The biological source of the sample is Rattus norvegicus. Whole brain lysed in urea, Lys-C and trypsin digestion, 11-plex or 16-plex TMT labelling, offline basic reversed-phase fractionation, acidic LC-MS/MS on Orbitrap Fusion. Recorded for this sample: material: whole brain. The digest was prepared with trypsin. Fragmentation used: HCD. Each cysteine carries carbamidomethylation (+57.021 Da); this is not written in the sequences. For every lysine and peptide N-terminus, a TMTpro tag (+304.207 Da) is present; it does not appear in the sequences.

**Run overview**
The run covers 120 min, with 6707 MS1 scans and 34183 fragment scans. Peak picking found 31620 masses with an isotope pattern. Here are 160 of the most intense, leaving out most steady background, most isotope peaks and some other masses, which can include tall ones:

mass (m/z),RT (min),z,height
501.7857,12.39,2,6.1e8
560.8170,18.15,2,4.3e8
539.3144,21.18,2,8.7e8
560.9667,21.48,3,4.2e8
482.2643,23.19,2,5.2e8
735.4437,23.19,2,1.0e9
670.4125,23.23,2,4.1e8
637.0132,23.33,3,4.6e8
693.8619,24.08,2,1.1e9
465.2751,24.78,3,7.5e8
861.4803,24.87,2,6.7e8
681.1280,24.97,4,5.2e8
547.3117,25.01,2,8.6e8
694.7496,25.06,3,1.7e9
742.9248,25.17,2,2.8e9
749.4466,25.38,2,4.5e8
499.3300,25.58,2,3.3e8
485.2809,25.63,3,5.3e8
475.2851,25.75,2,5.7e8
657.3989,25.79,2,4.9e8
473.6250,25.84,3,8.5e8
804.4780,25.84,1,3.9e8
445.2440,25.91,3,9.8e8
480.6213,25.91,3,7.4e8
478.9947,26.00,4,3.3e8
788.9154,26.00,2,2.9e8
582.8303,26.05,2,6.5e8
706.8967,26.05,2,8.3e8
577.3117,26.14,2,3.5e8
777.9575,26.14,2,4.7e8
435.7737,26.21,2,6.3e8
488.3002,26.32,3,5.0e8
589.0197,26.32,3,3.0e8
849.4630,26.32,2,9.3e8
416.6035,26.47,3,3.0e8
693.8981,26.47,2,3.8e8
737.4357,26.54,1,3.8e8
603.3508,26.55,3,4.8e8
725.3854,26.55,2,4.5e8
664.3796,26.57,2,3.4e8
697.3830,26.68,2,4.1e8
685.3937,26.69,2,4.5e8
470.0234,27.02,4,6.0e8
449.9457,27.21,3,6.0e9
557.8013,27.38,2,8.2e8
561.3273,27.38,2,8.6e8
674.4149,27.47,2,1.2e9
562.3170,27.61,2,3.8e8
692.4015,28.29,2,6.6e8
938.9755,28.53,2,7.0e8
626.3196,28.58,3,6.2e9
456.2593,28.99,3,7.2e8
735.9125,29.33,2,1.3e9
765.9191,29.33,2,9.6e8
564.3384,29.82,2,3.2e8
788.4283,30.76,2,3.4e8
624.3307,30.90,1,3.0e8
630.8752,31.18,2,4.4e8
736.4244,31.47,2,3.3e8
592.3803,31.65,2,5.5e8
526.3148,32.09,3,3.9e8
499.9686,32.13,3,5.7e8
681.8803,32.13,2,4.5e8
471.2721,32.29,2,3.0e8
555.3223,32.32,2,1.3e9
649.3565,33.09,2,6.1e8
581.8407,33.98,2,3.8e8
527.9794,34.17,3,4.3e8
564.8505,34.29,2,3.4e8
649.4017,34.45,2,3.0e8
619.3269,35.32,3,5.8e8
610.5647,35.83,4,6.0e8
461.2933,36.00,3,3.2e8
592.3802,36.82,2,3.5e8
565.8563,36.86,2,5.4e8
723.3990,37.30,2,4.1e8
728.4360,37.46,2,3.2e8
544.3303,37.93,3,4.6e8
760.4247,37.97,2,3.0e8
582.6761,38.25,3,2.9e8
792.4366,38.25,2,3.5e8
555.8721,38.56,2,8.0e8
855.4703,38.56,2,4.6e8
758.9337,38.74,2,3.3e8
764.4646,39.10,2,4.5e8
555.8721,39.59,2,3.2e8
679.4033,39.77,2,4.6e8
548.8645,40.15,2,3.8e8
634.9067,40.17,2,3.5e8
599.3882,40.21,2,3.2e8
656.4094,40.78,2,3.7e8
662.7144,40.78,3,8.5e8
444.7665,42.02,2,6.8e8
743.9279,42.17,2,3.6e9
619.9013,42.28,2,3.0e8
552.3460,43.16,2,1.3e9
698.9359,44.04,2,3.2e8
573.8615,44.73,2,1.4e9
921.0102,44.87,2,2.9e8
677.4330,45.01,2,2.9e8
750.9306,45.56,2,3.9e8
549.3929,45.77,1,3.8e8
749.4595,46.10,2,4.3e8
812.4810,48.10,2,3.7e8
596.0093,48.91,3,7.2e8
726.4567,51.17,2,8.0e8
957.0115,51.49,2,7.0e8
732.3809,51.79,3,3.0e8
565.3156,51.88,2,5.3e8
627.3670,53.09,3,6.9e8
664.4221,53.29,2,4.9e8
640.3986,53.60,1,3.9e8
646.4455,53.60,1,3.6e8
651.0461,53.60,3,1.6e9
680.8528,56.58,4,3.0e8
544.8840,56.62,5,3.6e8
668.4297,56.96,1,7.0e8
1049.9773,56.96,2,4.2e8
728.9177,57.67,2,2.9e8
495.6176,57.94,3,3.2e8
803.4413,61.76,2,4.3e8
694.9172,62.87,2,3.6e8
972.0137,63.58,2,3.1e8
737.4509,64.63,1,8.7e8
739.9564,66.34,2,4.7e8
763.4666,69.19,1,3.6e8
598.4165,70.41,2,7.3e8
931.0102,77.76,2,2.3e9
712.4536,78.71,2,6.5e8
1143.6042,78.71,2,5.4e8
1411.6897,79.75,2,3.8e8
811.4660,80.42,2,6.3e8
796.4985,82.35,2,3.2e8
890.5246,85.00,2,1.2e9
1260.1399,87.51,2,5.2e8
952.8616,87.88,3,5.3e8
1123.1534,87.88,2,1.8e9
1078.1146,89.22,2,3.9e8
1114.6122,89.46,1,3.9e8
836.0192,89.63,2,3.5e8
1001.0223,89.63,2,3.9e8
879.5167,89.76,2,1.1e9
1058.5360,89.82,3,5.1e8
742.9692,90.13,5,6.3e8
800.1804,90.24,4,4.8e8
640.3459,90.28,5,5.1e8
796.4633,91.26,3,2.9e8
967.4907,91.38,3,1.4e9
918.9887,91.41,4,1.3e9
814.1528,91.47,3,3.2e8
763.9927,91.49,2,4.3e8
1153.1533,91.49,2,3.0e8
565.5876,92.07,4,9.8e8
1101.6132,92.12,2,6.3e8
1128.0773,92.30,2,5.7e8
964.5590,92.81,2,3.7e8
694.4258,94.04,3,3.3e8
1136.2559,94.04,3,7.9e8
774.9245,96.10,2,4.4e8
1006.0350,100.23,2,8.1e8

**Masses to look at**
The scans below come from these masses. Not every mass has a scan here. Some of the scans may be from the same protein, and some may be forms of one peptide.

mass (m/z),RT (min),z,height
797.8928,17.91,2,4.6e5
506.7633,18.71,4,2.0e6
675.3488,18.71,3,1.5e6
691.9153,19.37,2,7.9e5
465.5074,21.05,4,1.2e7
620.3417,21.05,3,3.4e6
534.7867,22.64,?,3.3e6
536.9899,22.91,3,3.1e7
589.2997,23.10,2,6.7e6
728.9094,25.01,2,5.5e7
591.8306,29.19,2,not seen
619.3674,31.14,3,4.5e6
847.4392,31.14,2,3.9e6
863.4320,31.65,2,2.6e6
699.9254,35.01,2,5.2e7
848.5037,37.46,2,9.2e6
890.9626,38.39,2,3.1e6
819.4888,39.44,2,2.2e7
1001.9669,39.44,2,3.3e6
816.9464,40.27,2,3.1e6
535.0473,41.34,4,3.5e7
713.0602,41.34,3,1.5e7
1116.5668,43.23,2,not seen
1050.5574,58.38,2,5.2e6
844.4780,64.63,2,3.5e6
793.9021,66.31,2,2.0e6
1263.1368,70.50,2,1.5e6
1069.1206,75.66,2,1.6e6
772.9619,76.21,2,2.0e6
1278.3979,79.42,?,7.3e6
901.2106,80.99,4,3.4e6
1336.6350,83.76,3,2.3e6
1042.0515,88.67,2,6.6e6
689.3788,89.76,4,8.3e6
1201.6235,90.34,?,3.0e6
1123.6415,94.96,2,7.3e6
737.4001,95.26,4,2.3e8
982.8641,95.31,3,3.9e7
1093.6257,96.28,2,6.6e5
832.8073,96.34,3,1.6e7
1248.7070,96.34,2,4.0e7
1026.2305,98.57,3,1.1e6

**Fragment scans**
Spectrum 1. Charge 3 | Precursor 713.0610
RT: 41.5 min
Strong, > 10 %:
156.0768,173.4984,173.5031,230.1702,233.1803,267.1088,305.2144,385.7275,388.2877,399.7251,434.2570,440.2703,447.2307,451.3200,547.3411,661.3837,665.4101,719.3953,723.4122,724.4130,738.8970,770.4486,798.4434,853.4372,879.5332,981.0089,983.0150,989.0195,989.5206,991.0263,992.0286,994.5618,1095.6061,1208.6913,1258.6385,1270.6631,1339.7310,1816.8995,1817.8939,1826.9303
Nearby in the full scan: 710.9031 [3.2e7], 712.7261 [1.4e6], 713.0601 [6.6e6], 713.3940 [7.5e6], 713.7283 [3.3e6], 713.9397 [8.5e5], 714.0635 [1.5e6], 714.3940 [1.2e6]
Ion assignments: {"451.3200": "y1", "879.5332": "y5", "440.2703": "y5^2", "994.5618": "y6", "1095.6061": "y7", "1208.6913": "y8", "1339.7310": "y9", "738.8970": "y10^2", "434.2570": "b1", "547.3411": "b2", "661.3837": "b3", "798.4434": "b4", "399.7251": "b4^2", "1258.6385": "b8", "770.4486": "a4", "305.2144": "cleaved tag"}
Candidates:
- ELNHMLTDTGNRK - 99%
Protein: Protein S100-A16 (S100a16, A6J6N9)

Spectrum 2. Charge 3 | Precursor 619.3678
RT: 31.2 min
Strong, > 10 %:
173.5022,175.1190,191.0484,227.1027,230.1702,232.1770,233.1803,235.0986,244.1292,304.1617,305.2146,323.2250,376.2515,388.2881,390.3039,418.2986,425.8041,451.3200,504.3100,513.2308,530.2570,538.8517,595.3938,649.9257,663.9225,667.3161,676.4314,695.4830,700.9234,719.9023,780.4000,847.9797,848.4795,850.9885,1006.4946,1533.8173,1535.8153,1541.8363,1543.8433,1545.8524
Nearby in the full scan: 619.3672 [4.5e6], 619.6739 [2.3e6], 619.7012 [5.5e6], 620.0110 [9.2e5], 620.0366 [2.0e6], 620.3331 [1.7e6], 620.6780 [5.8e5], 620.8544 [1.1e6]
Ion assignments: {"175.1190": "y1", "304.1617": "y2", "530.2570": "y4", "667.3161": "y5", "780.4000": "y6", "1006.4946": "y8", "719.9023": "y9^2", "418.2986": "b1", "425.8041": "b2^2", "538.8517": "b4^2", "595.3938": "b5^2", "663.9225": "b6^2", "513.2308": "y4-NH3", "390.3039": "a1", "227.1027": "internal PE", "305.2146": "cleaved tag"}
Candidates:
- IKPEIHPEER - 99%
Protein: Cold shock domain-containing protein E1 (Csde1, P18395)

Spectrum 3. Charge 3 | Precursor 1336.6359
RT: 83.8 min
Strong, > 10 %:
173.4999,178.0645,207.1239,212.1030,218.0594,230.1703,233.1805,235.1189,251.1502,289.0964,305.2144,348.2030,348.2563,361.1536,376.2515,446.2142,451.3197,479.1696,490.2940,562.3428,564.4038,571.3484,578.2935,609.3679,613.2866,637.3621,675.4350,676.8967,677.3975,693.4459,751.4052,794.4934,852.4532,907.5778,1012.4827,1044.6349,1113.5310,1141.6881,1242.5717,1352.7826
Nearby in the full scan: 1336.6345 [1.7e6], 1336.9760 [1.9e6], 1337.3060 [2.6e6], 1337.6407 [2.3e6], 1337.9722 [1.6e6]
Ion assignments: {"451.3197": "y1", "564.4038": "y2", "693.4459": "y3", "794.4934": "y4", "907.5778": "y5", "1044.6349": "y6", "1141.6881": "y7", "571.3484": "y7^2", "1352.7826": "y9", "676.8967": "y9^2", "376.2515": "b1", "490.2940": "b2", "637.3621": "b3", "751.4052": "b4", "852.4532": "b5", "1012.4827": "b6", "1113.5310": "b7", "1242.5717": "b8", "675.4350": "y3-H2O", "562.3428": "y7-H2O^2", "348.2563": "a1", "609.3679": "a3", "207.1239": "internal PH-CO", "212.1030": "internal NP", "218.0594": "internal CG", "235.1189": "internal PH", "251.1502": "internal HL", "289.0964": "internal CQ", "348.2030": "internal PHL", "361.1536": "internal TVC", "446.2142": "internal PNPH", "479.1696": "internal CGFN", "578.2935": "internal PHLTE", "305.2144": "cleaved tag", "677.3975": "y9^2+i"}
Candidates:
- ANFNTCTECQSTVCSLCGFNPNPHLTEIK - 99%
Protein: Protein piccolo (Pclo, Q9JKS6)

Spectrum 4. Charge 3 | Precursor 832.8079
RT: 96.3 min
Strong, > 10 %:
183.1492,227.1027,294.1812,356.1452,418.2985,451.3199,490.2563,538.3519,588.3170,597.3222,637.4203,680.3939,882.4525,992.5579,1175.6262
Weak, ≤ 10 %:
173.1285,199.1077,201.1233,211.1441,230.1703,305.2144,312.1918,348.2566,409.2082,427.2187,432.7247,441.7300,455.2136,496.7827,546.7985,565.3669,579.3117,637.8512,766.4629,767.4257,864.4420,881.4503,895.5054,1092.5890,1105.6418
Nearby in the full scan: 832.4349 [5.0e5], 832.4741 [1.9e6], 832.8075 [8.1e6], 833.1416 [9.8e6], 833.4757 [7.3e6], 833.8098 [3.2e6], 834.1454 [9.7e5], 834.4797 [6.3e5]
Ion assignments: {"451.3199": "y1", "538.3519": "y2", "637.4203": "y3", "766.4629": "y4", "895.5054": "y5", "992.5579": "y6", "496.7827": "y6^2", "1105.6418": "y7", "418.2985": "b1", "565.3669": "b2", "680.3939": "b3", "767.4257": "b4", "882.4525": "b5", "1092.5890": "b7", "864.4420": "b5-H2O", "1175.6262": "b8-H2O", "173.1285": "internal TV-CO", "183.1492": "internal PI-CO", "199.1077": "internal PE-CO", "201.1233": "internal TV", "211.1441": "internal PI", "227.1027": "internal PE", "294.1812": "internal PIT-H2O", "312.1918": "internal PIT", "356.1452": "internal PEE", "427.2187": "internal DPIT", "455.2136": "internal PEEV", "305.2144": "cleaved tag"}
Candidates:
- LFDSDPITVVLPEEVSK - 99%
Protein: Clusterin (Clu, P05371)

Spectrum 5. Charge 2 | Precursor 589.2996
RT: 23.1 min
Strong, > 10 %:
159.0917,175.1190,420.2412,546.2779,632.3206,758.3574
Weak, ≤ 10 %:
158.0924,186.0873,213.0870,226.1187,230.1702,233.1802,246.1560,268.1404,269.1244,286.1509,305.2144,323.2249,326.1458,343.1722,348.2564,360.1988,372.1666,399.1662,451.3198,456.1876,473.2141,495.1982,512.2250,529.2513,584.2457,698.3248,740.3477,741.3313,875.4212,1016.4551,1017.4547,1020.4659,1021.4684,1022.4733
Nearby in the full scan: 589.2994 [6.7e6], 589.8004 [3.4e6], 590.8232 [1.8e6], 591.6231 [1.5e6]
Ion assignments: {"175.1190": "y1", "360.1988": "y3", "546.2779": "y4", "758.3574": "y6", "420.2412": "b1", "632.3206": "b3", "875.4212": "b5", "158.0924": "y1-NH3", "286.1509": "y2-NH3", "343.1722": "y3-NH3", "529.2513": "y4-NH3", "740.3477": "y6-H2O", "741.3313": "y6-NH3", "186.0873": "internal GQ", "213.0870": "internal PD", "372.1666": "internal WGQ", "399.1662": "internal PDW", "456.1876": "internal PDWG", "584.2457": "internal PDWGQ", "159.0917": "W immonium", "305.2144": "cleaved tag"}
Candidates:
- DPDWGQR - 99%
Protein: C2CD2-like (C2cd2l, F7EUW3)

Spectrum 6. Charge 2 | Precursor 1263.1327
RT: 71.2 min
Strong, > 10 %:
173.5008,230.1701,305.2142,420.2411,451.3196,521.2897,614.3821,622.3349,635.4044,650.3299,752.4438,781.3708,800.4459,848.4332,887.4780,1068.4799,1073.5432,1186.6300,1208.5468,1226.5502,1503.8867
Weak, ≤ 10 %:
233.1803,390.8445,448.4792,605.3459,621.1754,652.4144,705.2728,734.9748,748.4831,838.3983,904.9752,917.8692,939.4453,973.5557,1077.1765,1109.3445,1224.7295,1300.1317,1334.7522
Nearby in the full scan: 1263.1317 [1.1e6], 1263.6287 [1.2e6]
Ion assignments: {"451.3196": "y1", "614.3821": "y2", "800.4459": "y4", "887.4780": "y5", "1073.5432": "y7", "1186.6300": "y8", "420.2411": "b1", "521.2897": "b2", "650.3299": "b3", "781.3708": "b4", "838.3983": "b5", "939.4453": "b6", "1068.4799": "b7", "1226.5502": "b9", "1208.5468": "b9-H2O", "622.3349": "a3", "305.2142": "cleaved tag"}
Candidates:
- DTEMGTEASILGESGEYK - 99%
Protein: Peptidyl-tRNA hydrolase 2, mitochondrial (Ptrh2, F6S1A7)

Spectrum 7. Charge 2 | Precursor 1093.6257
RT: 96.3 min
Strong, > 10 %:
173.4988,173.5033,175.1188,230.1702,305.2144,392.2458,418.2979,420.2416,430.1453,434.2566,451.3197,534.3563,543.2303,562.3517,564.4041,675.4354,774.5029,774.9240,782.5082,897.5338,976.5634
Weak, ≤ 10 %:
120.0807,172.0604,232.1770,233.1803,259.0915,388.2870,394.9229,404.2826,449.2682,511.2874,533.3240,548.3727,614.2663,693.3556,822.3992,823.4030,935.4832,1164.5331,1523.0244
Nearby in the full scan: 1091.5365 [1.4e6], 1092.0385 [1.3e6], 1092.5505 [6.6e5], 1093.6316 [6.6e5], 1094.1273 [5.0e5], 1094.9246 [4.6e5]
Ion assignments: {"451.3197": "y1", "564.4041": "y2", "782.5082": "y4", "897.5338": "y5", "392.2458": "b1", "449.2682": "b2", "562.3517": "b3", "675.4354": "b4", "774.5029": "b5", "976.5634": "b7", "534.3563": "a3", "120.0807": "F immonium", "305.2144": "cleaved tag"}
Candidates:
- SGILVSDAELDAFLK - 99%
Protein: Zinc finger FYVE domain-containing protein 16 (Zfyve16, D4ADF6)

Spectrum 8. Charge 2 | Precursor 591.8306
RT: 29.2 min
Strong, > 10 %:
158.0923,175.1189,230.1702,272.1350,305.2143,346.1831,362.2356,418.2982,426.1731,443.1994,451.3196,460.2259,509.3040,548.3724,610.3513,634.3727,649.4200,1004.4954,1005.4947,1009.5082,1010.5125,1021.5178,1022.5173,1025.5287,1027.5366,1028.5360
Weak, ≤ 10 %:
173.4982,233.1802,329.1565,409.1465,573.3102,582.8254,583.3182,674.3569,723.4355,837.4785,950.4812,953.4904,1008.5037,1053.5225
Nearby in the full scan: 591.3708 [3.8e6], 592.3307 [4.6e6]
Ion assignments: {"175.1189": "y1", "346.1831": "y3", "460.2259": "y4", "573.3102": "y5", "674.3569": "y6", "362.2356": "b1", "509.3040": "b2", "610.3513": "b3", "723.4355": "b4", "837.4785": "b5", "158.0923": "y1-NH3", "272.1350": "y2-NH3", "329.1565": "y3-NH3", "443.1994": "y4-NH3", "582.8254": "parent-H2O^2", "583.3182": "parent-NH3^2", "305.2143": "cleaved tag"}
Candidates:
- GFTINGNR - 99%
Protein: NADH dehydrogenase [ubiquinone] 1 alpha subcomplex assembly factor 3 (Ndufaf3, O08776)

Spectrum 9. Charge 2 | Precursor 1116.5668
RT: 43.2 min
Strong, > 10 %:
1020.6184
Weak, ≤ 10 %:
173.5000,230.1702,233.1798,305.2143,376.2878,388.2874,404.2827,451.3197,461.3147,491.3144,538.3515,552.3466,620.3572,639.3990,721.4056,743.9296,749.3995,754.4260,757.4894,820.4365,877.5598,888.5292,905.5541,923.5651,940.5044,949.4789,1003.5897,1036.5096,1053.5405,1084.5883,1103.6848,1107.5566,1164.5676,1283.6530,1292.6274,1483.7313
Ion assignments: {"451.3197": "y1", "538.3515": "y2", "639.3990": "y3", "754.4260": "y4", "940.5044": "y5", "1283.6530": "y8", "1483.7313": "y10", "404.2827": "b1", "491.3144": "b2", "620.3572": "b3", "749.3995": "b4", "820.4365": "b5", "949.4789": "b6", "1036.5096": "b7", "1164.5676": "b8", "1292.6274": "b9", "376.2878": "a1", "721.4056": "a4", "1107.5566": "parent-H2O^2", "305.2143": "cleaved tag"}
Candidates:
- VSEEAESQQWDTSK - 99%
Protein: Spectrin beta chain (Sptbn1, A6JQC5)

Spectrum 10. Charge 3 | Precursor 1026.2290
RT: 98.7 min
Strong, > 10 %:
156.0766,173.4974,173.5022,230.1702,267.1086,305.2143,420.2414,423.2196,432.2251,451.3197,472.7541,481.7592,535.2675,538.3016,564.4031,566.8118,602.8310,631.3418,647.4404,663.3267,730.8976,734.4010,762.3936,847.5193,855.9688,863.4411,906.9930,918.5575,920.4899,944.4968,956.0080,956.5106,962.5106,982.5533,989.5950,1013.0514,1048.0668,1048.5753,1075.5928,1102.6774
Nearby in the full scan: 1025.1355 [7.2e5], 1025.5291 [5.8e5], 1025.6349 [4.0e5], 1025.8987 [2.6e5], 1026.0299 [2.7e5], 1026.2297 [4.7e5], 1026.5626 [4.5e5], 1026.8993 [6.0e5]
Ion assignments: {"451.3197": "y1", "564.4031": "y2", "982.5533": "y6", "420.2414": "b1", "535.2675": "b2", "663.3267": "b3", "762.3936": "b4", "863.4411": "b5", "962.5106": "b6", "1075.5928": "b7", "855.9688": "b14^2", "920.4899": "b15^2", "956.0080": "b16^2", "1048.0668": "b18^2", "647.4404": "y3-CH4SO", "847.5193": "y5-CH4SO", "918.5575": "y6-CH4SO", "989.5950": "y7-CH4SO", "1102.6774": "y8-CH4SO", "944.4968": "b6-H2O", "734.4010": "a4", "267.1086": "internal HE", "305.2143": "cleaved tag", "1048.5753": "b18^2+i"}
Candidates:
- DDQVTVIGAGVTLHEALAAAEM[Oxidation]LK - 99%
Protein: Transketolase (Tkt, P50137)

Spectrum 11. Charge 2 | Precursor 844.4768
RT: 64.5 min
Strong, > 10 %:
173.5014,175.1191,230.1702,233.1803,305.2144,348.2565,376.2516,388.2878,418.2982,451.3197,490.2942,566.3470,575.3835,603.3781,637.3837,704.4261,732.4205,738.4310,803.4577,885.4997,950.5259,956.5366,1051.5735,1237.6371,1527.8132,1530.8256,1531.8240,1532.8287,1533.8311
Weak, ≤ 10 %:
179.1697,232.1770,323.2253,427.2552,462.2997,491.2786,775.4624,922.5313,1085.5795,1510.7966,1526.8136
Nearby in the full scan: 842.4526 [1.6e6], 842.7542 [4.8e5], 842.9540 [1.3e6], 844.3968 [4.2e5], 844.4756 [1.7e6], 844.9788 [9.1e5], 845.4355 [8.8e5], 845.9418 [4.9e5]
Ion assignments: {"451.3197": "y1", "566.3470": "y2", "637.3837": "y3", "738.4310": "y4", "885.4997": "y5", "956.5366": "y6", "1085.5795": "y7", "376.2516": "b1", "490.2942": "b2", "603.3781": "b3", "732.4205": "b4", "803.4577": "b5", "950.5259": "b6", "1051.5735": "b7", "1237.6371": "b9", "348.2565": "a1", "462.2997": "a2", "575.3835": "a3", "704.4261": "a4", "775.4624": "a5", "922.5313": "a6", "305.2144": "cleaved tag"}
Candidates:
- ANLEAFTADK - 99%
Protein: Kinesin-1 heavy chain (Kif5b, Q2PQA9)

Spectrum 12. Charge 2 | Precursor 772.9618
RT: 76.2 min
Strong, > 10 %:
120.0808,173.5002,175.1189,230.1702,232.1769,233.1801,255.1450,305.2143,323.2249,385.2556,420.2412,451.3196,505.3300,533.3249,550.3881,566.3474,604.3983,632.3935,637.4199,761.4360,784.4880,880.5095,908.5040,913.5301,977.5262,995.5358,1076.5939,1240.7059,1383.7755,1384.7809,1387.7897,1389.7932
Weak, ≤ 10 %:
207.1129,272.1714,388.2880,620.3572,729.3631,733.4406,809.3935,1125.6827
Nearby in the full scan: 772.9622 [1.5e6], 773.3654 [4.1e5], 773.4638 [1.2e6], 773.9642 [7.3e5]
Ion assignments: {"451.3196": "y1", "550.3881": "y2", "637.4199": "y3", "784.4880": "y4", "913.5301": "y5", "1125.6827": "y7", "420.2412": "b1", "533.3249": "b2", "632.3935": "b3", "761.4360": "b4", "908.5040": "b5", "995.5358": "b6", "977.5262": "b6-H2O", "1076.5939": "b7-H2O", "505.3300": "a2", "604.3983": "a3", "733.4406": "a4", "880.5095": "a5", "120.0808": "F immonium", "305.2143": "cleaved tag"}
Candidates:
- DLVEFSVK - 99%
Protein: Lariat debranching enzyme (Dbr1, A6I2E0)

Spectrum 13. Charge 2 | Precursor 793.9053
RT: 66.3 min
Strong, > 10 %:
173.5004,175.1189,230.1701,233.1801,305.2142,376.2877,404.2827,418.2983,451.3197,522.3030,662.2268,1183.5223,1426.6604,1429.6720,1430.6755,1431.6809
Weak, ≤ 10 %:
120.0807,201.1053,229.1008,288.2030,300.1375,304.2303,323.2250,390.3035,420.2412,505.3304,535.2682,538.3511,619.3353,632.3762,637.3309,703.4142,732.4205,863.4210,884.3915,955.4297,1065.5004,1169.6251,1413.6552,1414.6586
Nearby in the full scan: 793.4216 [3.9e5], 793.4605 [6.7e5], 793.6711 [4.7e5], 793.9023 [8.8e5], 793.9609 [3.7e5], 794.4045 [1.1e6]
Ion assignments: {"175.1189": "y1", "288.2030": "y2", "522.3030": "y4", "637.3309": "y5", "884.3915": "y7", "955.4297": "y8", "1183.5223": "y10", "404.2827": "b1", "632.3762": "b3", "703.4142": "b4", "1065.5004": "b7", "376.2877": "a1", "201.1053": "internal PM-CO", "229.1008": "internal PM", "300.1375": "internal PMA", "662.2268": "internal PMASCD", "120.0807": "F immonium", "305.2142": "cleaved tag"}
Candidates:
- VPMASCDFSIR - 99%
Protein: Glucosylceramidase (Gba1, B2RYC9)

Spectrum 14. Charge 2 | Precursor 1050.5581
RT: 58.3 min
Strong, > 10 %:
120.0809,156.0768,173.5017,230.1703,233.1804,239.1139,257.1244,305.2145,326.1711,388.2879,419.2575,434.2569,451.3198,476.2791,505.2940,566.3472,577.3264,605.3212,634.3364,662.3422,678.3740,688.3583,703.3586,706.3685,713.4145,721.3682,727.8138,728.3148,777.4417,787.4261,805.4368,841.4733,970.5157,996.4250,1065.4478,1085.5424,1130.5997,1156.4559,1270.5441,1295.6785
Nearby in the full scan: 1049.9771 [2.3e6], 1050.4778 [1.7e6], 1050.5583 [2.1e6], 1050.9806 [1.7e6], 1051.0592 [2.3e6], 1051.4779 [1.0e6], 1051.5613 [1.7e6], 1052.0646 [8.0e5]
Ion assignments: {"451.3198": "y1", "566.3472": "y2", "713.4145": "y3", "841.4733": "y4", "970.5157": "y5", "1085.5424": "y6", "1295.6785": "y8", "419.2575": "b1", "476.2791": "b2", "605.3212": "b3", "706.3685": "b4", "805.4368": "b5", "1130.5997": "b8", "688.3583": "b4-H2O", "787.4261": "b5-H2O", "577.3264": "a3", "678.3740": "a4", "777.4417": "a5", "326.1711": "internal PID", "120.0809": "F immonium", "305.2145": "cleaved tag"}
Candidates:
- NGETVPIDEQFDK - 99%
Protein: Kinesin-1 heavy chain (Kif5b, Q2PQA9)

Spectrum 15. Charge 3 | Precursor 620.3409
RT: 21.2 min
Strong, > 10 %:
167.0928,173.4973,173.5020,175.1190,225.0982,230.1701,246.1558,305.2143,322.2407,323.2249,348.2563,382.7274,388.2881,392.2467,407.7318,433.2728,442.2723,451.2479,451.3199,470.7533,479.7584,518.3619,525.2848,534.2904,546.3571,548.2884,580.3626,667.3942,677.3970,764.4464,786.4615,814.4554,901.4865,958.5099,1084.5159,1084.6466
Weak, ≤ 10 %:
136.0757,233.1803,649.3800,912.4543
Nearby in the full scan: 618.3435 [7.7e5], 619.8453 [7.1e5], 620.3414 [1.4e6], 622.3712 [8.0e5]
Ion assignments: {"451.3199": "y1", "580.3626": "y2", "667.3942": "y3", "764.4464": "y4", "382.7274": "y4^2", "433.2728": "b1", "546.3571": "b2", "677.3970": "b3", "814.4554": "b4", "407.7318": "b4^2", "901.4865": "b5", "451.2479": "b5^2", "958.5099": "b6", "479.7584": "b6^2", "548.2884": "b7^2", "649.3800": "y3-H2O", "470.7533": "b6-H2O^2", "518.3619": "a2", "786.4615": "a4", "225.0982": "internal HS", "305.2143": "cleaved tag"}
Candidates:
- QLMHSGHPSEK - 99%
Protein: Spectrin beta chain (Sptbn1, A6JQC5)

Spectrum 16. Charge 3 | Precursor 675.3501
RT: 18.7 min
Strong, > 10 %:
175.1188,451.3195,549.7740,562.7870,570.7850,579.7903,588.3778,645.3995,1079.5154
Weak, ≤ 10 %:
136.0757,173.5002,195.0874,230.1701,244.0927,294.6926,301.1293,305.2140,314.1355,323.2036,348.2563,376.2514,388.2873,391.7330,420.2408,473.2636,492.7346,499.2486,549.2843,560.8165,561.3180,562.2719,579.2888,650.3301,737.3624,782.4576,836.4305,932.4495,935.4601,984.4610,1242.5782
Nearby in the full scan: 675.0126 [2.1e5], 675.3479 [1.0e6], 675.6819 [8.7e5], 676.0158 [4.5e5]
Ion assignments: {"451.3195": "y1", "588.3778": "y2", "294.6926": "y2^2", "645.3995": "y3", "323.2036": "y3^2", "782.4576": "y4", "391.7330": "y4^2", "473.2636": "y5^2", "420.2408": "b1", "549.2843": "b2", "650.3301": "b3", "737.3624": "b4", "836.4305": "b5", "1079.5154": "b7", "1242.5782": "b8", "136.0757": "Y immonium", "305.2140": "cleaved tag"}
Candidates:
- DETSVQDYHGHK - 99%
Protein: Prolyl endopeptidase (Prep, O70196)

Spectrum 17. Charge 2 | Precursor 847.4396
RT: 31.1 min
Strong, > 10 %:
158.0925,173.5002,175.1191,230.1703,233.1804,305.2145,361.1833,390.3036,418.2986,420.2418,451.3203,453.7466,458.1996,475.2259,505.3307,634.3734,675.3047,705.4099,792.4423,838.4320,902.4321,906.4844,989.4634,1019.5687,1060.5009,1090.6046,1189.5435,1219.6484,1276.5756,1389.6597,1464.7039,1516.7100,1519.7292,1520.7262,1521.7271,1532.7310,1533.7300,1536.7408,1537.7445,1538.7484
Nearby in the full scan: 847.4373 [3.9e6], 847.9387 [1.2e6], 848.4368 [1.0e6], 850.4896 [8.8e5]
Ion assignments: {"175.1191": "y1", "361.1833": "y3", "475.2259": "y4", "675.3047": "y6", "902.4321": "y9", "989.4634": "y10", "1060.5009": "y11", "1189.5435": "y12", "1276.5756": "y13", "418.2986": "b1", "505.3307": "b2", "634.3734": "b3", "705.4099": "b4", "792.4423": "b5", "906.4844": "b7", "1019.5687": "b8", "1090.6046": "b9", "1219.6484": "b10", "158.0925": "y1-NH3", "458.1996": "y4-NH3", "390.3036": "a1", "838.4320": "parent-H2O^2", "305.2145": "cleaved tag"}
Candidates:
- LSEASGGLAENGER - 99%
Protein: Zinc finger CCCH domain-containing protein 15 (Zc3h15, Q6U6G5)

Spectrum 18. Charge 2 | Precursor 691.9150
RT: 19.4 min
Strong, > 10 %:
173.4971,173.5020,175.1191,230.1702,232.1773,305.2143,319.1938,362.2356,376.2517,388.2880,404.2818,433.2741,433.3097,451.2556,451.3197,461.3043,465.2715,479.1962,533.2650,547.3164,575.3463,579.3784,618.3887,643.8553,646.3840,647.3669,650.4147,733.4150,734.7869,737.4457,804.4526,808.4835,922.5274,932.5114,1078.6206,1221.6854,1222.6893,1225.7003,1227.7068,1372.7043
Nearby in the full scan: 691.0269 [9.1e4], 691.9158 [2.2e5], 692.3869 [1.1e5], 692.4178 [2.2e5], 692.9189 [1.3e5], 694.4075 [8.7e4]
Ion assignments: {"451.3197": "y1", "579.3784": "y2", "650.4147": "y3", "737.4457": "y4", "808.4835": "y5", "922.5274": "y6", "362.2356": "b1", "461.3043": "b2", "575.3463": "b3", "646.3840": "b4", "733.4150": "b5", "804.4526": "b6", "932.5114": "b7", "433.3097": "a2", "618.3887": "a4", "305.2143": "cleaved tag"}
Candidates:
- GVNASAQK - 99%
Protein: Spectrin beta chain (Sptbn1, A6JQC5)

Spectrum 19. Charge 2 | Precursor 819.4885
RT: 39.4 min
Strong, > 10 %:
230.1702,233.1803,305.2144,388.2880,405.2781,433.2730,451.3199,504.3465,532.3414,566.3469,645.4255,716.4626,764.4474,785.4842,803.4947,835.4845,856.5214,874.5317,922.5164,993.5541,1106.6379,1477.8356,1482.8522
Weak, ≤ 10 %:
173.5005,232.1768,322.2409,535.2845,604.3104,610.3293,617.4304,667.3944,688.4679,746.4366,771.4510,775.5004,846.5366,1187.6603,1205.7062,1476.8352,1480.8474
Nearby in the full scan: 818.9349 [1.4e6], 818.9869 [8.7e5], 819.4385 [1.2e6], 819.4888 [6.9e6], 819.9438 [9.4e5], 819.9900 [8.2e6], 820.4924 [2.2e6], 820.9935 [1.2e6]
Ion assignments: {"451.3199": "y1", "566.3469": "y2", "667.3944": "y3", "764.4474": "y4", "835.4845": "y5", "922.5164": "y6", "993.5541": "y7", "1106.6379": "y8", "1205.7062": "y9", "433.2730": "b1", "532.3414": "b2", "645.4255": "b3", "716.4626": "b4", "803.4947": "b5", "874.5317": "b6", "1187.6603": "b9", "746.4366": "y4-H2O", "785.4842": "b5-H2O", "856.5214": "b6-H2O", "405.2781": "a1", "504.3465": "a2", "617.4304": "a3", "688.4679": "a4", "775.5004": "a5", "846.5366": "a6", "305.2144": "cleaved tag"}
Candidates:
- QVLASAPTDK - 99%
Protein: Pyrroline-5-carboxylate reductase 3 (Pycr3, Q5PQJ6)

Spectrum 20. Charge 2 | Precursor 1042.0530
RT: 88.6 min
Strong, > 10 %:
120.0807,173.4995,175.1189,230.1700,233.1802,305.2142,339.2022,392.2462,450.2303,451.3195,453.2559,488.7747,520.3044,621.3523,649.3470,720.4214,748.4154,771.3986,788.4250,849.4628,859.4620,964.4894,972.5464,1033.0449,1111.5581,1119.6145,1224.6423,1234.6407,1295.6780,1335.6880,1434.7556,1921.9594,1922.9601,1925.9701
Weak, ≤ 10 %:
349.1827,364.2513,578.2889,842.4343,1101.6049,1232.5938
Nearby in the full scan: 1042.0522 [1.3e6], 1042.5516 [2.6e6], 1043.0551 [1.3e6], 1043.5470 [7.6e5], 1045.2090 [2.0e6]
Ion assignments: {"175.1189": "y1", "349.1827": "y3", "450.2303": "y4", "578.2889": "y5", "788.4250": "y7", "859.4620": "y8", "972.5464": "y9", "1119.6145": "y10", "1234.6407": "y11", "1335.6880": "y12", "1434.7556": "y13", "392.2462": "b1", "520.3044": "b2", "649.3470": "b3", "748.4154": "b4", "849.4628": "b5", "964.4894": "b6", "1111.5581": "b7", "1224.6423": "b8", "1295.6780": "b9", "771.3986": "y7-NH3", "842.4343": "y8-NH3", "1101.6049": "y10-H2O", "364.2513": "a1", "621.3523": "a3", "720.4214": "a4", "1033.0449": "parent-H2O^2", "339.2022": "internal PLQ", "120.0807": "F immonium", "305.2142": "cleaved tag"}
Candidates:
- SQEVTDFLAPLQTSSR - 99%
Protein: Protein piccolo (Pclo, Q9JKS6)

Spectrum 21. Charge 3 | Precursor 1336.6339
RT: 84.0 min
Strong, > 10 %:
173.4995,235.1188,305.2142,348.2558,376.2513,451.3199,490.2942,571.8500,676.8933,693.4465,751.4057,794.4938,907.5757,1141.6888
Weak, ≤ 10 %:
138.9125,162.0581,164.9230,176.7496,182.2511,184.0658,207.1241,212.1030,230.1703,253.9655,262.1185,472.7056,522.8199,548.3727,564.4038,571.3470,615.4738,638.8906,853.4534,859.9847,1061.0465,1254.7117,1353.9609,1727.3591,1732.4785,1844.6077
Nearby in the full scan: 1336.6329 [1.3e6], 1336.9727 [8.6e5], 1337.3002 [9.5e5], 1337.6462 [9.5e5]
Same precursor as scan 3 and at about the same time. Shared peaks include scan 3's y1, y2, y3, y4, y5, y7, y7^2 and y9^2.
Ion assignments: {"451.3199": "y1", "564.4038": "y2", "693.4465": "y3", "794.4938": "y4", "907.5757": "y5", "522.8199": "y6^2", "1141.6888": "y7", "571.3470": "y7^2", "676.8933": "y9^2", "376.2513": "b1", "490.2942": "b2", "751.4057": "b4", "348.2558": "a1", "305.2142": "cleaved tag"}
Candidates:
- ANFNTCTECQSTVCSLCGFNPNPHLTEIK - 90%
Protein: Protein piccolo (Pclo, Q9JKS6)

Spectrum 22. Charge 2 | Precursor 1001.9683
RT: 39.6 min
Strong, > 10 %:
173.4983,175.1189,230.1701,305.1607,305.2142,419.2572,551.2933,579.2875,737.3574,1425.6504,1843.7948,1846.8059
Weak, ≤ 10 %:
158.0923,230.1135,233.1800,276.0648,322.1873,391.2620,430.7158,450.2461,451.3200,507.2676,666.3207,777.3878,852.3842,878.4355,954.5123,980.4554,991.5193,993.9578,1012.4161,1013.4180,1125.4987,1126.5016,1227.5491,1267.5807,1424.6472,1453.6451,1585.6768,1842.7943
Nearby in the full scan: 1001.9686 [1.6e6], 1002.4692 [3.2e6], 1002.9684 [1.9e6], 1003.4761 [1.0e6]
Ion assignments: {"175.1189": "y1", "322.1873": "y2", "450.2461": "y3", "551.2933": "y4", "666.3207": "y5", "737.3574": "y6", "852.3842": "y7", "1012.4161": "y8", "1125.4987": "y9", "1424.6472": "y12", "419.2572": "b1", "579.2875": "b2", "777.3878": "b4", "878.4355": "b5", "991.5193": "b6", "158.0923": "y1-NH3", "305.1607": "y2-NH3", "391.2620": "a1", "230.1135": "internal TQ", "276.0648": "internal CD", "305.2142": "cleaved tag", "1013.4180": "y8+i"}
Candidates:
- NCPTTICDADTQFR - 99%
Protein: Sortilin-related receptor (Sorl1, P0DSP1)

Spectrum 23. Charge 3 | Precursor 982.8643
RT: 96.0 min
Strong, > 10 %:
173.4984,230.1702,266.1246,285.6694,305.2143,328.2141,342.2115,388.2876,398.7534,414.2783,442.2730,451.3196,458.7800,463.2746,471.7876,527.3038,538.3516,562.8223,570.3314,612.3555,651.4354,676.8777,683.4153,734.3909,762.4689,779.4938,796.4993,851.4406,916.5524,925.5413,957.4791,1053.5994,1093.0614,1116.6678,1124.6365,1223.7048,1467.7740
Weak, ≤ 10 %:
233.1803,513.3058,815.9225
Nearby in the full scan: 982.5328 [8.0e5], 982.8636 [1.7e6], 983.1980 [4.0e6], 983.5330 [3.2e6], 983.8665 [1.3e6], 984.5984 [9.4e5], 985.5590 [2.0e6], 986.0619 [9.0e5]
Ion assignments: {"451.3196": "y1", "538.3516": "y2", "651.4354": "y3", "779.4938": "y4", "916.5524": "y5", "458.7800": "y5^2", "1116.6678": "y7", "442.2730": "b1", "570.3314": "b2", "285.6694": "b2^2", "683.4153": "b3", "342.2115": "b3^2", "796.4993": "b4", "398.7534": "b4^2", "925.5413": "b5", "463.2746": "b5^2", "1053.5994": "b6", "527.3038": "b6^2", "1124.6365": "b7", "562.8223": "b7^2", "1223.7048": "b8", "612.3555": "b8^2", "676.8777": "b9^2", "1467.7740": "b10", "734.3909": "b10^2", "815.9225": "b11^2", "851.4406": "b12^2", "762.4689": "y4-NH3", "957.4791": "b14-H2O^2", "414.2783": "a1", "266.1246": "internal HQ", "305.2143": "cleaved tag"}
Candidates:
- HQILEQAVEDYAETVHQLSK - 99%
Protein: Spectrin beta chain (Sptbn1, A6JQC5)

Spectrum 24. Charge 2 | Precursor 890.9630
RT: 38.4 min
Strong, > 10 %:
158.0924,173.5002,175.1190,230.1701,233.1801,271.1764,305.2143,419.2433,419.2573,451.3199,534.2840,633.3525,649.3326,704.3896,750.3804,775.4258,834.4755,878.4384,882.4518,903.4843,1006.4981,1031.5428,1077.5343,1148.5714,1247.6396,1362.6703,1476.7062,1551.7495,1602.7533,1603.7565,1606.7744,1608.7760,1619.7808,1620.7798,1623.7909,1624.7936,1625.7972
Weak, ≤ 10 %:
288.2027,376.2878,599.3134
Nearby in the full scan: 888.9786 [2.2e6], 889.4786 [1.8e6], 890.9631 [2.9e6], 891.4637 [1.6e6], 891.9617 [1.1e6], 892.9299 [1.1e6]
Ion assignments: {"175.1190": "y1", "288.2027": "y2", "419.2433": "y3", "649.3326": "y5", "750.3804": "y6", "878.4384": "y7", "1006.4981": "y8", "1077.5343": "y9", "1148.5714": "y10", "1247.6396": "y11", "419.2573": "b1", "534.2840": "b2", "633.3525": "b3", "704.3896": "b4", "775.4258": "b5", "903.4843": "b6", "1031.5428": "b7", "1362.6703": "b10", "158.0924": "y1-NH3", "271.1764": "y2-NH3", "1476.7062": "b11-NH3", "882.4518": "parent-NH3^2", "305.2143": "cleaved tag"}
Candidates:
- NDVAAQQTTEMLR - 99%
Protein: RanBP-type and C3HC4-type zinc finger-containing protein 1 (Rbck1, Q62921)

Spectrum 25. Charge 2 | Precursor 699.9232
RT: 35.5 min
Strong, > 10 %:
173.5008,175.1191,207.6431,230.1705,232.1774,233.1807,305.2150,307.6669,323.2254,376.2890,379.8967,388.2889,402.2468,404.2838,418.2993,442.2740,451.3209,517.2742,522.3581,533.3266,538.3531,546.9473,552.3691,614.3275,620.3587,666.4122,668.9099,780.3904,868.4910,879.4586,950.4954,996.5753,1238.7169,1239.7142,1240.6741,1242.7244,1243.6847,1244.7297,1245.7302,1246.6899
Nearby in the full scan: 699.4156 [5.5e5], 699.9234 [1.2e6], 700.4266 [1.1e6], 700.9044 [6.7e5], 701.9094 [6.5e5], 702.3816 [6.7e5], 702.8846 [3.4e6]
Ion assignments: {"451.3209": "y1", "552.3691": "y2", "666.4122": "y3", "404.2838": "b1", "533.3266": "b2", "620.3587": "b3", "376.2890": "a1", "305.2150": "cleaved tag"}
Candidates:
- VESLNTK - 99%
Protein: A-kinase anchoring protein 9 (Akap9, A0A0G2K548)

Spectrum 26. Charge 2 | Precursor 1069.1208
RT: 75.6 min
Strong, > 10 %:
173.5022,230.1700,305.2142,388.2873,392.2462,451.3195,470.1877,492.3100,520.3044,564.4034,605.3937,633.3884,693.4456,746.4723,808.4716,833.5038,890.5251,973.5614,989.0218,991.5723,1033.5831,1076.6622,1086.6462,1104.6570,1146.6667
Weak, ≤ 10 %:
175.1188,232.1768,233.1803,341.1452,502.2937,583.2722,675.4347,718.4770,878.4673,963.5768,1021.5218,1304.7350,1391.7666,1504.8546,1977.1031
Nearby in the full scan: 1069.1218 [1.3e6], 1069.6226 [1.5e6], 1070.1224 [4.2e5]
Ion assignments: {"451.3195": "y1", "564.4034": "y2", "693.4456": "y3", "808.4716": "y4", "1033.5831": "y6", "1146.6667": "y7", "1304.7350": "y9", "1391.7666": "y10", "1504.8546": "y11", "392.2462": "b1", "520.3044": "b2", "633.3884": "b3", "746.4723": "b4", "833.5038": "b5", "890.5251": "b6", "991.5723": "b7", "1104.6570": "b8", "675.4347": "y3-H2O", "502.2937": "b2-H2O", "973.5614": "b7-H2O", "1086.6462": "b8-H2O", "492.3100": "a2", "605.3937": "a3", "718.4770": "a4", "963.5768": "a7", "1076.6622": "a8", "341.1452": "internal PQD", "470.1877": "internal PQDE", "583.2722": "internal PQDEL", "305.2142": "cleaved tag"}
Candidates:
- SQILSGTLPQDELK - 99%
Protein: Dedicator of cyto-kinesis 1 (Dock1, A0ABK0LYE1)

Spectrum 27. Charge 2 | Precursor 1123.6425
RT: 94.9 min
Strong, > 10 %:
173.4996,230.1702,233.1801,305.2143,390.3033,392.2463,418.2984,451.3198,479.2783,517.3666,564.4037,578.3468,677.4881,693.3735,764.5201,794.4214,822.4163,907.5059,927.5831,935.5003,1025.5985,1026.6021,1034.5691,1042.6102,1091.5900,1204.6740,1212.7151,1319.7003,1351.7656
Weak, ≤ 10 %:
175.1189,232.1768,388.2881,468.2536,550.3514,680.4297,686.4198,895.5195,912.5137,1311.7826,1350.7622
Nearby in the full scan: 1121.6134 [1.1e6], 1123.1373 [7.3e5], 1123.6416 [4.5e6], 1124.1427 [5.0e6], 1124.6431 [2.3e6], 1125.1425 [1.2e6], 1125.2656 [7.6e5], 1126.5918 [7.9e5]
Ion assignments: {"451.3198": "y1", "564.4037": "y2", "677.4881": "y3", "764.5201": "y4", "927.5831": "y5", "1042.6102": "y6", "1212.7151": "y8", "1311.7826": "y9", "392.2463": "b1", "479.2783": "b2", "578.3468": "b3", "693.3735": "b4", "822.4163": "b5", "935.5003": "b6", "1034.5691": "b7", "1091.5900": "b8", "1204.6740": "b9", "1319.7003": "b10", "550.3514": "a3", "794.4214": "a5", "907.5059": "a6", "305.2143": "cleaved tag"}
Candidates:
- SSVDELVGIDYSLLK - 99%
Protein: Phospholipid transfer protein (Pltp, E9PSP1)

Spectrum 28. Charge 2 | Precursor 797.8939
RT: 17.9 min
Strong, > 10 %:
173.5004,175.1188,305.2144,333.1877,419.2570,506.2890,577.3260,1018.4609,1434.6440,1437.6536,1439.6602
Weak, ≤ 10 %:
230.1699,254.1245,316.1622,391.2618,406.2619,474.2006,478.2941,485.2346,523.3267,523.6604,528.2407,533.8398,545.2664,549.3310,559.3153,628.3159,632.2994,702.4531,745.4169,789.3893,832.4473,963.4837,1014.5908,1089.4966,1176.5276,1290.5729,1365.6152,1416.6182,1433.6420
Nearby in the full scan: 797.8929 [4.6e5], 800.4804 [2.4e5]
Ion assignments: {"175.1188": "y1", "333.1877": "y3", "545.2664": "y5", "632.2994": "y6", "1018.4609": "y10", "1089.4966": "y11", "1176.5276": "y12", "419.2570": "b1", "506.2890": "b2", "577.3260": "b3", "745.4169": "b5", "832.4473": "b6", "963.4837": "b7", "316.1622": "y3-NH3", "528.2407": "y5-NH3", "559.3153": "b3-H2O", "391.2618": "a1", "478.2941": "a2", "549.3310": "a3", "474.2006": "internal PASMS", "305.2144": "cleaved tag"}
Candidates:
- NSAPASMSPDGTR - 99%
Protein: Dedicator of cytokinesis protein 4 (Dock4, A0A8I5ZNR8)

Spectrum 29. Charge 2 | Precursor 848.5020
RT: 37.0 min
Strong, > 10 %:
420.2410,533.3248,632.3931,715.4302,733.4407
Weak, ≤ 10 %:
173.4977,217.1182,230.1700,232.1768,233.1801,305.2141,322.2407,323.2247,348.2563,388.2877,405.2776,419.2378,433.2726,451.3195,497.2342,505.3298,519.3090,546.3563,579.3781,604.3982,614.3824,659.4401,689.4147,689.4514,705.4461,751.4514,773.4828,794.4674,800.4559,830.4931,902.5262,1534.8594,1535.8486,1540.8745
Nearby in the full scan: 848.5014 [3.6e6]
Ion assignments: {"451.3195": "y1", "579.3781": "y2", "794.4674": "y4", "433.2726": "b1", "546.3563": "b2", "659.4401": "b3", "773.4828": "b4", "902.5262": "b5", "405.2776": "a1", "305.2141": "cleaved tag"}
Candidates:
- QLLNESQQK - 90%
Protein: A-kinase anchoring protein 9 (Akap9, A0A0G2K548)

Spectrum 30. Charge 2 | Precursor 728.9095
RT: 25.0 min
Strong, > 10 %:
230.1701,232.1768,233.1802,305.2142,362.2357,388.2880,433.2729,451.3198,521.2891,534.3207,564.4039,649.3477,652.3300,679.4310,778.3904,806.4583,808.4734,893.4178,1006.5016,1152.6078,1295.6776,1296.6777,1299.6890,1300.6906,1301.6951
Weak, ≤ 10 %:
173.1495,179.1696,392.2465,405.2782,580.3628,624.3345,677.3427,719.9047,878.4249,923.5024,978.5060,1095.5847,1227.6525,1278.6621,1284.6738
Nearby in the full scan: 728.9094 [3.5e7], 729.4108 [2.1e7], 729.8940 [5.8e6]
Ion assignments: {"451.3198": "y1", "564.4039": "y2", "679.4310": "y3", "808.4734": "y4", "923.5024": "y5", "1095.5847": "y7", "362.2357": "b1", "433.2729": "b2", "534.3207": "b3", "649.3477": "b4", "778.3904": "b5", "893.4178": "b6", "1006.5016": "b7", "405.2782": "a2", "978.5060": "a7", "719.9047": "parent-H2O^2", "305.2142": "cleaved tag"}
Candidates:
- GATDEDIK - 99%
Protein: DnaJ (Hsp40) homolog, subfamily B, member 4 (Dnajb4, A0A9K3Y755)

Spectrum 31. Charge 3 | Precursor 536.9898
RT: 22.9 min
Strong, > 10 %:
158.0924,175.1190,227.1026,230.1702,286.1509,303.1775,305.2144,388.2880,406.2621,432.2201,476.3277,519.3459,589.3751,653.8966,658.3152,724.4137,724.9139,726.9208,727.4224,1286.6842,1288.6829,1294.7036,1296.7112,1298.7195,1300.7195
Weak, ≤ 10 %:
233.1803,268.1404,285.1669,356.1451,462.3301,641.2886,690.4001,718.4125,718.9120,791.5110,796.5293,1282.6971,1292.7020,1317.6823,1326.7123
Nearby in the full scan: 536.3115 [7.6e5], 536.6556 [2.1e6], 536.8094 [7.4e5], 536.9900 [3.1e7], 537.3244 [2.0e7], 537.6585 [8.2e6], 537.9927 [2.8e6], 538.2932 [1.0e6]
Ion assignments: {"175.1190": "y1", "303.1775": "y2", "432.2201": "y3", "658.3152": "y5", "406.2621": "b1", "519.3459": "b2", "476.3277": "b3^2", "589.3751": "b5^2", "653.8966": "b6^2", "158.0924": "y1-NH3", "285.1669": "y2-H2O", "286.1509": "y2-NH3", "641.2886": "y5-NH3", "227.1026": "internal PE", "356.1451": "internal PEE", "305.2144": "cleaved tag"}
Candidates:
- TLKPEEQR - 99%
Protein: Plectin (Plec, P30427)

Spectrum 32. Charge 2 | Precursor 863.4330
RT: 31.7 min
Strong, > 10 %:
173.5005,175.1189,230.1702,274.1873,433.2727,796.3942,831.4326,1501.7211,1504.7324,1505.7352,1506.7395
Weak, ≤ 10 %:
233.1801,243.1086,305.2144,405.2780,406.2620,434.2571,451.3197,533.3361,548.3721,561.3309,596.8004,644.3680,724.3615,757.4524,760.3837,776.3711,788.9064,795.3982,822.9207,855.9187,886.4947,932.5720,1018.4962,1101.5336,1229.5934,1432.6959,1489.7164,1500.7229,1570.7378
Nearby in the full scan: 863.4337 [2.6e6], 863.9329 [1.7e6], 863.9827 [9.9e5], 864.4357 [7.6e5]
Ion assignments: {"175.1189": "y1", "274.1873": "y2", "776.3711": "y6", "1018.4962": "y8", "433.2727": "b1", "561.3309": "b2", "1101.5336": "y9-CH4SO", "1229.5934": "y10-CH4SO", "644.3680": "b3-CH4SO", "757.4524": "b4-CH4SO", "886.4947": "b5-CH4SO", "405.2780": "a1", "533.3361": "a2", "831.4326": "parent-CH4SO^2", "305.2144": "cleaved tag"}
Candidates:
- QQM[Oxidation]LENQMEVR - 99%
Protein: Spectrin beta chain (Sptbn1, A6JQC5)

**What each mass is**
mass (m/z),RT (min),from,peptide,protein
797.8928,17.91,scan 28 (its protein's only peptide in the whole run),NSAPASMSPDGTR,Dock4 (rests on one peptide)
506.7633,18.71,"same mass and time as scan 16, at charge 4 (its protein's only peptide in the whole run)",DETSVQDYHGHK,Prep (rests on one peptide)
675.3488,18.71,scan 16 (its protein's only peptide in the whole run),DETSVQDYHGHK,Prep (rests on one peptide)
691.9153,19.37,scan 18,GVNASAQK,Sptbn1
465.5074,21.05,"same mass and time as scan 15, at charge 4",QLMHSGHPSEK,Sptbn1
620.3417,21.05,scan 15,QLMHSGHPSEK,Sptbn1
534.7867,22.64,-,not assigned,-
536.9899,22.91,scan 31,TLKPEEQR,Plec
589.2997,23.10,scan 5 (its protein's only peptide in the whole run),DPDWGQR,C2cd2l (rests on one peptide)
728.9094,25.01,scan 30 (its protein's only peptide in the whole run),GATDEDIK,Dnajb4 (rests on one peptide)
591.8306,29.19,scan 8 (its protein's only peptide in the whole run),GFTINGNR,Ndufaf3 (rests on one peptide)
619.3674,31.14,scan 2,IKPEIHPEER,Csde1
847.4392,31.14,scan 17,LSEASGGLAENGER,Zc3h15
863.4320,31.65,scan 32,QQM[Oxidation]LENQMEVR,Sptbn1
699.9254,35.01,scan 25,VESLNTK,Akap9
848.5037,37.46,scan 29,QLLNESQQK,Akap9
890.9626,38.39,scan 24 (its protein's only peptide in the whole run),NDVAAQQTTEMLR,Rbck1 (rests on one peptide)
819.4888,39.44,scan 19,QVLASAPTDK,Pycr3
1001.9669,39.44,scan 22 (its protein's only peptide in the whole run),NCPTTICDADTQFR,Sorl1 (rests on one peptide)
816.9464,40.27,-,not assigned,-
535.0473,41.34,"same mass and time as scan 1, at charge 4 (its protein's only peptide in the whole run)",ELNHMLTDTGNRK,S100a16 (rests on one peptide)
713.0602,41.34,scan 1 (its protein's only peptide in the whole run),ELNHMLTDTGNRK,S100a16 (rests on one peptide)
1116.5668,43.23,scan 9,VSEEAESQQWDTSK,Sptbn1
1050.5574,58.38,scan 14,NGETVPIDEQFDK,Kif5b
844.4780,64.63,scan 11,ANLEAFTADK,Kif5b
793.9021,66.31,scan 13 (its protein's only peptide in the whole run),VPMASCDFSIR,Gba1 (rests on one peptide)
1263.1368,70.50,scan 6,DTEMGTEASILGESGEYK,Ptrh2
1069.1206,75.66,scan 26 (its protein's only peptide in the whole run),SQILSGTLPQDELK,Dock1 (rests on one peptide)
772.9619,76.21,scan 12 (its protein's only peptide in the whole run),DLVEFSVK,Dbr1 (rests on one peptide)
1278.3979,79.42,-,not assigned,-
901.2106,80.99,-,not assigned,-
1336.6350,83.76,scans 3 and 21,ANFNTCTECQSTVCSLCGFNPNPHLTEIK,Pclo
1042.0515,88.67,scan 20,SQEVTDFLAPLQTSSR,Pclo
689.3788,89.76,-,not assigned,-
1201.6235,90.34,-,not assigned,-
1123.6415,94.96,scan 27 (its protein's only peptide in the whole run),SSVDELVGIDYSLLK,Pltp (rests on one peptide)
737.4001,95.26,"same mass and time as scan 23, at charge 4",HQILEQAVEDYAETVHQLSK,Sptbn1
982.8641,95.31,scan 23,HQILEQAVEDYAETVHQLSK,Sptbn1
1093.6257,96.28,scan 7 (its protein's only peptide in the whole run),SGILVSDAELDAFLK,Zfyve16 (rests on one peptide)
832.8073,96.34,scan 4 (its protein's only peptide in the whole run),LFDSDPITVVLPEEVSK,Clu (rests on one peptide)
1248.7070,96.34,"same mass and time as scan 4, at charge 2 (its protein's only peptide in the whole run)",LFDSDPITVVLPEEVSK,Clu (rests on one peptide)
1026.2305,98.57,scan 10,DDQVTVIGAGVTLHEALAAAEM[Oxidation]LK,Tkt

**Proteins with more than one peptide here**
- Scans 3, 20 and 21: 2 peptides of Protein piccolo (Pclo, Q9JKS6). These scans cover residues 539-567 and 4034-4049 of its 5085 residues.
- Scans 9, 15, 18, 23 and 32: 5 peptides of Spectrin beta chain (Sptbn1, A6JQC5). These scans cover residues 586-593, 914-924, 1422-1432, 1634-1653 and 2109-2122 of its 2363 residues.
- Scans 11 and 14: 2 peptides of Kinesin-1 heavy chain (Kif5b, Q2PQA9). These scans cover residues 370-382 and 385-394 of its 963 residues.
- Scans 25 and 29: 2 peptides of A-kinase anchoring protein 9 (Akap9, A0A0G2K548). These scans cover residues 296-302 and 3211-3219 of its 3847 residues.